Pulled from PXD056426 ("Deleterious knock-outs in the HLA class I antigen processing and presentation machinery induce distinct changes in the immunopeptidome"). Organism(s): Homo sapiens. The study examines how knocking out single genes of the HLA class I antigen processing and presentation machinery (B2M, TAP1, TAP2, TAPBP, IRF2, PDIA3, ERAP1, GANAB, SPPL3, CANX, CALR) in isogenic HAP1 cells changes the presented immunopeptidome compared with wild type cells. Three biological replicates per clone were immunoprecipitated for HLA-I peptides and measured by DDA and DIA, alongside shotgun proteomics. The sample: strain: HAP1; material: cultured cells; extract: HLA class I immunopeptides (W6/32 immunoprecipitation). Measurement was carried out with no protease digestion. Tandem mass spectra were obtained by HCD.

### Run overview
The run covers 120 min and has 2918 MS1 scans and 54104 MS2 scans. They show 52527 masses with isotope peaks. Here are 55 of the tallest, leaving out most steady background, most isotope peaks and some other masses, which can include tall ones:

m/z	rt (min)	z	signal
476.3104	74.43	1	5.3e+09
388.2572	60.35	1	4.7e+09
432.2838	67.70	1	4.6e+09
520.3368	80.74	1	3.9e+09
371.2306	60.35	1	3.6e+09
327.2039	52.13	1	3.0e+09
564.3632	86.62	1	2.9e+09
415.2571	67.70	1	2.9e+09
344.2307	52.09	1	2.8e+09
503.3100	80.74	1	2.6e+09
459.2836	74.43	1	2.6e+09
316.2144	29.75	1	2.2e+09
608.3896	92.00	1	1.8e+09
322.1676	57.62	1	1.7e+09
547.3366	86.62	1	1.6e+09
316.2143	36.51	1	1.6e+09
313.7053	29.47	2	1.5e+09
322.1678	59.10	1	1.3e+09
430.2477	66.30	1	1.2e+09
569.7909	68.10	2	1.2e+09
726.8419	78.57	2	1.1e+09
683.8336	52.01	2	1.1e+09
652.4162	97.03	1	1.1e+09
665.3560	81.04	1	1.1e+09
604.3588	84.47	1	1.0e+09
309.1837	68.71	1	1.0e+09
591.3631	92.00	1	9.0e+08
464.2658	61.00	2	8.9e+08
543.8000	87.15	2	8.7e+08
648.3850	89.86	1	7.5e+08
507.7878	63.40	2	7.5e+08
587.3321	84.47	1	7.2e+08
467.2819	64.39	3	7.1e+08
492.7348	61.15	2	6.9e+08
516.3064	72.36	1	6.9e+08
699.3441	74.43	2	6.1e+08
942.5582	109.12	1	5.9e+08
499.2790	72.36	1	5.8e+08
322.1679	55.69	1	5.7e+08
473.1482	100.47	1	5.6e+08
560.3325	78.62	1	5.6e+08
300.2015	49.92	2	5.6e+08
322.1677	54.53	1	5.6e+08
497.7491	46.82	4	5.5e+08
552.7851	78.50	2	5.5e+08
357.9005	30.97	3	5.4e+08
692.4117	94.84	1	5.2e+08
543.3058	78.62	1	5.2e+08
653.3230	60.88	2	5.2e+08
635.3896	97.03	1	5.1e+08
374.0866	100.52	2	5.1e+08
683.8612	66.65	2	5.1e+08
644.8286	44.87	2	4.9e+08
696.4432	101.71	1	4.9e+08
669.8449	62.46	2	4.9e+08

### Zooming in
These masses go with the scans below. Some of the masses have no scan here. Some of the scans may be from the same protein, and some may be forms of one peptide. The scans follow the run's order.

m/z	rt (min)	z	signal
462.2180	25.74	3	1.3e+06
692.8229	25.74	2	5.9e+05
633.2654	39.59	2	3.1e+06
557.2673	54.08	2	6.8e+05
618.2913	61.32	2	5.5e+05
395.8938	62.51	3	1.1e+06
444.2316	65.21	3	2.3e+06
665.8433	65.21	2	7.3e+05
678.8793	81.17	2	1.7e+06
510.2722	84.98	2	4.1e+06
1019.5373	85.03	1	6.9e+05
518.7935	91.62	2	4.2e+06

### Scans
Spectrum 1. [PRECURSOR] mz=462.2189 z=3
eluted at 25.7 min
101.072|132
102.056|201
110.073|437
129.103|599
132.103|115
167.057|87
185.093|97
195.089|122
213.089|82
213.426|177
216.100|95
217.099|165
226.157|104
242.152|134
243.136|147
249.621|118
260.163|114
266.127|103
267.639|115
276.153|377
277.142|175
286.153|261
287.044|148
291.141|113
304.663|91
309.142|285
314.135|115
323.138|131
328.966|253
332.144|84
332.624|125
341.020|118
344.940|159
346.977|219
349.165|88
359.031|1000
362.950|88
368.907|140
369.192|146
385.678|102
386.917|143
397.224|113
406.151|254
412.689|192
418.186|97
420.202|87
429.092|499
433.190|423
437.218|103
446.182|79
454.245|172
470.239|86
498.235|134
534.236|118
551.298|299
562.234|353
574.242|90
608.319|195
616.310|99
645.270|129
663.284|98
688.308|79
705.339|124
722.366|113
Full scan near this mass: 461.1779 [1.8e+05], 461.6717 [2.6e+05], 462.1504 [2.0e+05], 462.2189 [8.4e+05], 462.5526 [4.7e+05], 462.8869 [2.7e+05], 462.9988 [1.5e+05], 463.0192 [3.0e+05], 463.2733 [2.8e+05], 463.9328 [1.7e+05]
ID: REM(+15.99)ETNGPGHQL
Posterior probability: 0.99
Protein: Serine/threonine-protein kinase ATR (ATR, Q13535)
Peak labels:
- 132.103: y1
- 260.163: y2
- 397.224: y3
- 454.245: y4
- 551.298: y5
- 276.153: y5 2+
- 608.319: y6
- 304.663: y6 2+
- 722.366: y7
- 286.153: b2
- 433.190: b3
- 217.099: b3 2+
- 562.234: b4
- 663.284: b5
- 332.144: b5 2+
- 242.152: y2-H2O
- 243.136: y2-NH3
- 437.218: y4-NH3
- 267.639: y5-NH3 2+
- 705.339: y7-NH3
- 369.192: b3-CH4SO
- 498.235: b4-CH4SO
- 645.270: b5-H2O
- 323.138: b5-H2O 2+
- 534.236: a4
- 349.165: int. GPGH
- 420.202: int. PGHQ
- 101.072: immonium Q
- 102.056: immonium E
- 110.073: immonium H

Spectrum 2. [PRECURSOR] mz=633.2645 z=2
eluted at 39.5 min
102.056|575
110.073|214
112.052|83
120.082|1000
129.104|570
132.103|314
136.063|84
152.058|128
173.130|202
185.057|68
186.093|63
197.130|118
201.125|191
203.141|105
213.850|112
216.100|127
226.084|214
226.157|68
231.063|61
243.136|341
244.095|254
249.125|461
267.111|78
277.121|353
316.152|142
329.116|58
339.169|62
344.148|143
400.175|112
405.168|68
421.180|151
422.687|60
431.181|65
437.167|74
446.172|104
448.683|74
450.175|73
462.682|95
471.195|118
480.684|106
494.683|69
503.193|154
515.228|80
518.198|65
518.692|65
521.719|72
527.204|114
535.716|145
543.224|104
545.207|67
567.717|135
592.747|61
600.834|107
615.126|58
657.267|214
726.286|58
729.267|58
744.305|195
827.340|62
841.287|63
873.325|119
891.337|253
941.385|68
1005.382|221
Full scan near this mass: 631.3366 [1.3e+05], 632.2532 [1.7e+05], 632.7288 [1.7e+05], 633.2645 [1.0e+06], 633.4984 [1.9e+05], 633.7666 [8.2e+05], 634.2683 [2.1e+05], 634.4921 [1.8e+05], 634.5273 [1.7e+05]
ID: FEEHNSM(+15.99)NEL
Posterior probability: 0.99
Protein: Nucleolar and spindle-associated protein 1 (NUSAP1, Q9BXS6)
Peak labels:
- 132.103: y1
- 277.121: b2
- 543.224: b4
- 657.267: b5
- 744.305: b6
- 891.337: b7
- 446.172: b7 2+
- 1005.382: b8
- 503.193: b8 2+
- 567.717: b9 2+
- 243.136: y2-H2O
- 726.286: b6-H2O
- 827.340: b7-CH4SO
- 873.325: b7-H2O
- 437.167: b7-H2O 2+
- 941.385: b8-CH4SO
- 494.683: b8-NH3 2+
- 249.125: a2
- 515.228: a4
- 216.100: int. NE-CO
- 226.084: int. NE-H2O
- 244.095: int. NE
- 267.111: int. EH
- 102.056: immonium E
- 110.073: immonium H
- 120.082: immonium F

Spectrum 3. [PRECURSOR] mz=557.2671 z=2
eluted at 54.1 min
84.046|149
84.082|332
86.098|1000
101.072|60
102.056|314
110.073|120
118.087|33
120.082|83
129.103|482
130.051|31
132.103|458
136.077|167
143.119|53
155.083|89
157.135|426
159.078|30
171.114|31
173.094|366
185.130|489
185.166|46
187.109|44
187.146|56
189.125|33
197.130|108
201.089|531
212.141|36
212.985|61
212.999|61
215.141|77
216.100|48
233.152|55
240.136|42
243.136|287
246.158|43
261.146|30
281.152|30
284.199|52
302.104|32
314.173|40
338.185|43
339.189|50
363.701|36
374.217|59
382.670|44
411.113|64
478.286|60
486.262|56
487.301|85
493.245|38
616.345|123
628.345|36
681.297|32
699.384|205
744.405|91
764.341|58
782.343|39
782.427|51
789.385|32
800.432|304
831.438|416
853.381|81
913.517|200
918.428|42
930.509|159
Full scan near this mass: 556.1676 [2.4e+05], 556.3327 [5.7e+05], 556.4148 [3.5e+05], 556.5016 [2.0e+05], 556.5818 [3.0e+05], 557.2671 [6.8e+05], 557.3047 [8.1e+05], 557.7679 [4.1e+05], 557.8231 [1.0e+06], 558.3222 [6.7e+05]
ID: KM(+15.99)FEETAEL
Posterior probability: 0.99
Protein: Centrosomal protein of 44 kDa (CEP44, Q9C0F1)
Peak labels:
- 132.103: y1
- 261.146: y2
- 681.297: b5
- 782.343: b6
- 853.381: b7
- 243.136: y2-H2O
- 314.173: y3-H2O
- 212.141: b2-CH4SO
- 382.670: b6-H2O 2+
- 789.385: b7-CH4SO
- 918.428: b8-CH4SO
- 84.046: immonium E-H2O
- 84.082: immonium K-NH3
- 86.098: immonium L/I
- 102.056: immonium E
- 120.082: immonium F

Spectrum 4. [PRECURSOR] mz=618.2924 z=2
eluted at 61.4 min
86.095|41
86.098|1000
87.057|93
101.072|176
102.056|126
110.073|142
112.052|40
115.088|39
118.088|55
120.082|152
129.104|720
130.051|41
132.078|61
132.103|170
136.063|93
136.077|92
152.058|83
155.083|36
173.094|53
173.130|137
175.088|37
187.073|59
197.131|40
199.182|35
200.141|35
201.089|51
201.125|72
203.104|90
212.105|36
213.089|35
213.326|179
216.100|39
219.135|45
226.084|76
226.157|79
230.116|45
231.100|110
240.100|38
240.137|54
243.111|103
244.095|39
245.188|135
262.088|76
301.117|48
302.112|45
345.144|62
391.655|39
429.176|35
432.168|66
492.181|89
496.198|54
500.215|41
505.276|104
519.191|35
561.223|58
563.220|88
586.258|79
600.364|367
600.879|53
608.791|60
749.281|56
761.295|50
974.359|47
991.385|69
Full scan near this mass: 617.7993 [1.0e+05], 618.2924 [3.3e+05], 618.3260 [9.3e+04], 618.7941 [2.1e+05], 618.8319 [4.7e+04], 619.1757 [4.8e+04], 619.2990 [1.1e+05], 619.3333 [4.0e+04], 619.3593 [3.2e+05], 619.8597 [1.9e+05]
ID: TENM(+15.99)AGENQLL
Posterior probability: 0.90
Protein: DNA-dependent protein kinase catalytic subunit (PRKDC, P78527)
Peak labels:
- 132.103: y1
- 245.188: y2
- 231.100: b2
- 345.144: b3
- 492.181: b4
- 563.220: b5
- 749.281: b7
- 991.385: b9
- 213.089: b2-H2O
- 974.359: b9-NH3
- 203.104: a2
- 301.117: int. GEN
- 429.176: int. GENQ
- 86.098: immonium L/I
- 87.057: immonium N
- 101.072: immonium Q
- 102.056: immonium E

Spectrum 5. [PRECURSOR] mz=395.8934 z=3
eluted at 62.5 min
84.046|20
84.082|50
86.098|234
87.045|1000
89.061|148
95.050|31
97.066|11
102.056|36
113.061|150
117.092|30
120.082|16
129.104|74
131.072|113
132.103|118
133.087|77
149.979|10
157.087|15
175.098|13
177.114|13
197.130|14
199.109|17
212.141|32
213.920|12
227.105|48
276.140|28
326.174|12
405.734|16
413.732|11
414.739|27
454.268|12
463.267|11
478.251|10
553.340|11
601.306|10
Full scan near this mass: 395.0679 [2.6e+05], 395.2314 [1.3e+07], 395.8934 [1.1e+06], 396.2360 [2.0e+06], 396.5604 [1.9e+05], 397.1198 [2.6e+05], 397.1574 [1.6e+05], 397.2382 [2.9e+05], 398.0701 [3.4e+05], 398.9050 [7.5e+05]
ID: KM(+15.99)PEVKVPEI
Posterior probability: 0.99
Protein: Centrosomal protein of 44 kDa (CEP44, Q9C0F1)
Peak labels:
- 132.103: y1
- 276.140: b2
- 601.306: b5
- 414.739: b7 2+
- 463.267: b8 2+
- 212.141: b2-CH4SO
- 405.734: b7-H2O 2+
- 84.046: immonium E-H2O
- 84.082: immonium K-NH3
- 86.098: immonium L/I
- 102.056: immonium E

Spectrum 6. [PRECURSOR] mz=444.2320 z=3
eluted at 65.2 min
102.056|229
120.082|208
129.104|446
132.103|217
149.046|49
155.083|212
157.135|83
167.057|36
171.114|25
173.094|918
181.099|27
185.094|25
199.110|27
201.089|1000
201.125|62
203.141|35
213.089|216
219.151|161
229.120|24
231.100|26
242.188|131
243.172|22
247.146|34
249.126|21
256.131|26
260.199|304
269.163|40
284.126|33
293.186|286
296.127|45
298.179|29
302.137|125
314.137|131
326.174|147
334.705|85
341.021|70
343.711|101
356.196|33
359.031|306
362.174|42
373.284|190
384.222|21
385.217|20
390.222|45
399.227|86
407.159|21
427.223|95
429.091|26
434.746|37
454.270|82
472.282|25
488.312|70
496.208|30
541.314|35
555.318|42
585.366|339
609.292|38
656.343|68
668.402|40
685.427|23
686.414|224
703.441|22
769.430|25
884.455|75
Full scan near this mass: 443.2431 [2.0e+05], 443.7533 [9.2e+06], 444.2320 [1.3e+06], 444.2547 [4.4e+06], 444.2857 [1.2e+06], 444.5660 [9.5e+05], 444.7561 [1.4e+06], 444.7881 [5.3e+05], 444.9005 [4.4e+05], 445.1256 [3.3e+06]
ID: AEFVDIDGKSHL
Posterior probability: 0.99
Protein: Leucine-rich repeat LGI family member 2 (LGI2, Q8N0V4)
Peak labels:
- 132.103: y1
- 269.163: y2
- 356.196: y3
- 541.314: y5
- 656.343: y6
- 769.430: y7
- 385.217: y7 2+
- 884.455: y8
- 201.089: b2
- 173.094: a2
- 362.174: int. FVD
- 102.056: immonium E
- 120.082: immonium F

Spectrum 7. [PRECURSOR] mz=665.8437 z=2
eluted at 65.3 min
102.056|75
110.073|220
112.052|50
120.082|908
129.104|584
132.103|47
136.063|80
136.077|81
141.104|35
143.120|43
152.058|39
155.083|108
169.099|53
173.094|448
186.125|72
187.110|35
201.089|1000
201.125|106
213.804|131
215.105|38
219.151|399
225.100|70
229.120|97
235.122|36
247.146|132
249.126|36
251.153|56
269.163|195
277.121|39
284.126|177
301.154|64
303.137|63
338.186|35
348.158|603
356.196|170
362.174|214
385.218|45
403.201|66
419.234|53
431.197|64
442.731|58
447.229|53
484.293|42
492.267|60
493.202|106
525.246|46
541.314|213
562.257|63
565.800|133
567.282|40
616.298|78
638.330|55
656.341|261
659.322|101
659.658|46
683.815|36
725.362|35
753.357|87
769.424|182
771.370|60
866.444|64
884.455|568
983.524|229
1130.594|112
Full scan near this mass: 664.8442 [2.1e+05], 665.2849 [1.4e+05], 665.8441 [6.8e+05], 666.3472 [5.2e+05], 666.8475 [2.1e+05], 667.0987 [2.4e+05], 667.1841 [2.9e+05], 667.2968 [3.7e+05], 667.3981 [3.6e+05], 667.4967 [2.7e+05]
Same neutral mass as scan 6, in a different charge state and at about the same time. The peaks in common include scan 6's y1, y2, y3, y5, y6, y7, y7 2+ and y8.
ID: AEFVDIDGKSHL
Posterior probability: 0.99
Protein: Leucine-rich repeat LGI family member 2 (LGI2, Q8N0V4)
Peak labels:
- 132.103: y1
- 269.163: y2
- 356.196: y3
- 484.293: y4
- 541.314: y5
- 656.341: y6
- 769.424: y7
- 385.218: y7 2+
- 884.455: y8
- 442.731: y8 2+
- 983.524: y9
- 492.267: y9 2+
- 1130.594: y10
- 565.800: y10 2+
- 201.089: b2
- 348.158: b3
- 447.229: b4
- 562.257: b5
- 251.153: y2-H2O
- 338.186: y3-H2O
- 638.330: y6-H2O
- 866.444: y8-H2O
- 173.094: a2
- 419.234: a4
- 186.125: int. GK
- 187.110: int. VD-CO
- 201.125: int. DI-CO
- 215.105: int. VD
- 219.151: int. FV-CO
- 225.100: int. SH
- 229.120: int. DI
- 247.146: int. FV
- 249.126: int. EF-CO
- 277.121: int. EF
- 301.154: int. DGK
- 362.174: int. FVD
- 102.056: immonium E
- 110.073: immonium H
- 120.082: immonium F

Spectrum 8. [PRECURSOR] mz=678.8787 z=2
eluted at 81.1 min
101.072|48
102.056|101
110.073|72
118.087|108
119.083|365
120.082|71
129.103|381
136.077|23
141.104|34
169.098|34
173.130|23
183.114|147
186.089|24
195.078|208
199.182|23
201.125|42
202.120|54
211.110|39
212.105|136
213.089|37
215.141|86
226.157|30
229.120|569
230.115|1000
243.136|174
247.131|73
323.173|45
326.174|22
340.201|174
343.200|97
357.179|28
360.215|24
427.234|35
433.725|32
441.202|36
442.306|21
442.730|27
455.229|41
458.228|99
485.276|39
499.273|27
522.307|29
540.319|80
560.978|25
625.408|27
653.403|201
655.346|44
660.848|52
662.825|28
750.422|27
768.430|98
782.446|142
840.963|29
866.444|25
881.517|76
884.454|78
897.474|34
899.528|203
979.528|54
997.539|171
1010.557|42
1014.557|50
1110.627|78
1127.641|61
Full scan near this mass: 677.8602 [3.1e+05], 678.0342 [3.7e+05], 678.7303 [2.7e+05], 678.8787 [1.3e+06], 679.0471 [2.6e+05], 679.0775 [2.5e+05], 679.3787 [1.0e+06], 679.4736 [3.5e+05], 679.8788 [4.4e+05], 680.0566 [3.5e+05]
ID: TQLDPNKSLLEV
Posterior probability: 0.99
Protein: FAS-associated factor 1 (FAF1, Q9UNN5)
Peak labels:
- 118.087: y1
- 247.131: y2
- 360.215: y3
- 899.528: y8
- 1014.557: y9
- 1127.641: y10
- 230.115: b2
- 343.200: b3
- 458.228: b4
- 884.454: b8
- 442.730: b8 2+
- 997.539: b9
- 499.273: b9 2+
- 1110.627: b10
- 229.120: y2-H2O
- 881.517: y8-H2O
- 212.105: b2-H2O
- 213.089: b2-NH3
- 326.174: b3-NH3
- 441.202: b4-NH3
- 866.444: b8-H2O
- 433.725: b8-H2O 2+
- 979.528: b9-H2O
- 202.120: a2
- 173.130: int. SL-CO
- 183.114: int. SL-H2O
- 201.125: int. SL
- 215.141: int. LE-CO
- 243.136: int. LE
- 340.201: int. PNK
- 357.179: int. QLD
- 427.234: int. PNKS
- 442.306: int. KSLL
- 455.229: int. DPNK
- 540.319: int. PNKSL
- 653.403: int. PNKSLL
- 101.072: immonium Q
- 102.056: immonium E

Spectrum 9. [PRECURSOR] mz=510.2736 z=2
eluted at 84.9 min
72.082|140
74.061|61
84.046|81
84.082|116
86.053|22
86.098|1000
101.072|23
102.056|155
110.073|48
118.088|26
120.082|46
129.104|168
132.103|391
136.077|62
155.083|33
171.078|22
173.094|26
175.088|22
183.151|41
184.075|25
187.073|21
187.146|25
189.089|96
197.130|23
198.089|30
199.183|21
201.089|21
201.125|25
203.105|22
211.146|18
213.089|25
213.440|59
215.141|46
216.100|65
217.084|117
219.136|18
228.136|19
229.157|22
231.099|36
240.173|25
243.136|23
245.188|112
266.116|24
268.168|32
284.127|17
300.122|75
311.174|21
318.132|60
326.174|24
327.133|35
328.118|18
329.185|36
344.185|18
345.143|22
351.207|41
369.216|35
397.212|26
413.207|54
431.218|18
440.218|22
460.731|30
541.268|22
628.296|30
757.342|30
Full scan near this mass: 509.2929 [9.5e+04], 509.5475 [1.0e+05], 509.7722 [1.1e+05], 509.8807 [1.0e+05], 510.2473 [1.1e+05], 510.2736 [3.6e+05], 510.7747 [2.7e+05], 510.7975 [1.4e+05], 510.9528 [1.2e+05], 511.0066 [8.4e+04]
ID: SETINTELL
Posterior probability: 0.99
Protein: DNA-dependent protein kinase catalytic subunit (PRKDC, P78527)
Peak labels:
- 132.103: y1
- 245.188: y2
- 217.084: b2
- 318.132: b3
- 431.218: b4
- 300.122: b3-H2O
- 413.207: b4-H2O
- 628.296: b6-H2O
- 757.342: b7-H2O
- 189.089: a2
- 187.146: int. TI-CO
- 197.130: int. TI-H2O
- 198.089: int. NT-H2O
- 203.105: int. ET-CO
- 213.089: int. ET-H2O
- 215.141: int. TI
- 216.100: int. NT
- 228.136: int. IN
- 231.099: int. ET
- 243.136: int. EL
- 311.174: int. TIN-H2O
- 326.174: int. ETI-H2O
- 327.133: int. NTE-H2O
- 329.185: int. TIN
- 344.185: int. ETI
- 345.143: int. NTE
- 74.061: immonium T
- 84.046: immonium E-H2O
- 86.098: immonium L/I
- 102.056: immonium E

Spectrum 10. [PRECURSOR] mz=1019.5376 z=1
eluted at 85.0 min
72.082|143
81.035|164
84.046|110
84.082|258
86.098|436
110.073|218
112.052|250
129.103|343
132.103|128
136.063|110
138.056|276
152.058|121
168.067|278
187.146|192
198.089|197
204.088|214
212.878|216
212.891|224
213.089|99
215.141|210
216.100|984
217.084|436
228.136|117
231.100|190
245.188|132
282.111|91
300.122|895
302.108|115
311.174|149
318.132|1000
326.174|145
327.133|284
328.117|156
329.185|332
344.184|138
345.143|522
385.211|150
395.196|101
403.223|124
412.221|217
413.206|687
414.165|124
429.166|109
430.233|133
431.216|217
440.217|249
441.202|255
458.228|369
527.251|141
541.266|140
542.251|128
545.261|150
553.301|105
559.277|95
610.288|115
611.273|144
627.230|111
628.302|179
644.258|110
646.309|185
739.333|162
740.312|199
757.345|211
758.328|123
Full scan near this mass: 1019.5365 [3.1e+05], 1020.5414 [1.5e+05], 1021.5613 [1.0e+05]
Same neutral mass as scan 9, in a different charge state and at about the same time. Recurring here: scan 9's b2, b3, b4, y1 and y2.
ID: SETINTELL
Posterior probability: 0.90
Close rivals: SQELSETIL, 0.10
Protein: DNA-dependent protein kinase catalytic subunit (PRKDC, P78527)
Peak labels (top candidate):
- 132.103: y1
- 245.188: y2
- 217.084: b2
- 318.132: b3
- 431.216: b4
- 545.261: b5
- 646.309: b6
- 413.206: b4-H2O
- 527.251: b5-H2O
- 628.302: b6-H2O
- 757.345: b7-H2O
- 758.328: b7-NH3
- 403.223: a4
- 311.174: int. TIN-H2O
- 326.174: int. ETI-H2O
- 327.133: int. NTE-H2O
- 329.185: int. TIN
- 344.184: int. ETI
- 345.143: int. NTE
- 430.233: int. TINT
- 458.228: int. ETIN
- 84.046: immonium E-H2O
- 86.098: immonium L/I

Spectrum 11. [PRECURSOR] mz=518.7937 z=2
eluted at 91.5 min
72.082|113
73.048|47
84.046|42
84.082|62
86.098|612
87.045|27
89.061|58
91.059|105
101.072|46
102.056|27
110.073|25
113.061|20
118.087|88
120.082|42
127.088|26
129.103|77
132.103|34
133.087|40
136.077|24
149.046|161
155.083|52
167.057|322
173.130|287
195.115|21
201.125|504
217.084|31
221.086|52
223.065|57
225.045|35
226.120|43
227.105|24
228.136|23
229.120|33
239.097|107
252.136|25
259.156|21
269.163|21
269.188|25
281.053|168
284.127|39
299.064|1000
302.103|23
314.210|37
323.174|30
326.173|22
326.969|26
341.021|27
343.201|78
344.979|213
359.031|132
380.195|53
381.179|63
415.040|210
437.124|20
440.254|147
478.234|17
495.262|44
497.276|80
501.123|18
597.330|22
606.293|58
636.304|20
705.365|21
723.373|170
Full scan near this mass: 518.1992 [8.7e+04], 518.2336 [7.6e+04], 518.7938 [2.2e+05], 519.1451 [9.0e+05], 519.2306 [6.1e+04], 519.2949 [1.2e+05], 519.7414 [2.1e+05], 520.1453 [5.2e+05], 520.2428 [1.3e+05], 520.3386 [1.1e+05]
ID: SLIPEGPPQV
Posterior probability: 0.99
Protein: Homocysteine-responsive endoplasmic reticulum-resident ubiquitin-like domain member 2 protein (HERPUD2, Q9BSE4)
Peak labels:
- 118.087: y1
- 343.201: y3
- 440.254: y4
- 497.276: y5
- 723.373: y7
- 201.125: b2
- 314.210: b3
- 597.330: b6
- 228.136: y2-H2O
- 229.120: y2-NH3
- 326.173: y3-NH3
- 705.365: y7-H2O
- 173.130: a2
- 252.136: int. GPP
- 284.127: int. PEG
- 323.174: int. PPQ
- 380.195: int. GPPQ
- 381.179: int. PEGP
- 478.234: int. PEGPP
- 606.293: int. PEGPPQ
- 72.082: immonium V
- 84.046: immonium E-H2O
- 86.098: immonium L/I
- 101.072: immonium Q
- 102.056: immonium E

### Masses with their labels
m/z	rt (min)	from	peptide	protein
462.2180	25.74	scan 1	REM(+15.99)ETNGPGHQL	ATR
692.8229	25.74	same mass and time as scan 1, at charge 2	REM(+15.99)ETNGPGHQL	ATR
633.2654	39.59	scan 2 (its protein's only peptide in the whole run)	FEEHNSM(+15.99)NEL	NUSAP1 (rests on one peptide)
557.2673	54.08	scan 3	KM(+15.99)FEETAEL	CEP44
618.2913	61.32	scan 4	TENM(+15.99)AGENQLL	PRKDC
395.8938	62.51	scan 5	KM(+15.99)PEVKVPEI	CEP44
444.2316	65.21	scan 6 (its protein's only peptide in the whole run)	AEFVDIDGKSHL	LGI2 (rests on one peptide)
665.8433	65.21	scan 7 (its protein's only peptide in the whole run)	AEFVDIDGKSHL	LGI2 (rests on one peptide)
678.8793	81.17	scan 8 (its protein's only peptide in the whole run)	TQLDPNKSLLEV	FAF1 (rests on one peptide)
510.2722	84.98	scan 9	SETINTELL	PRKDC
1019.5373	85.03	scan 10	SETINTELL	PRKDC
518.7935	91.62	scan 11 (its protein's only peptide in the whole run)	SLIPEGPPQV	HERPUD2 (rests on one peptide)

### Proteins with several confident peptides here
- Scans 3 and 5: 2 peptides of Centrosomal protein of 44 kDa (CEP44, Q9C0F1). These scans cover residues 212-221 and 374-382 of its 390 residues.
- Scans 4, 9 and 10: 2 peptides of DNA-dependent protein kinase catalytic subunit (PRKDC, P78527). These scans cover residues 1564-1572 and 1924-1934 of its 4128 residues.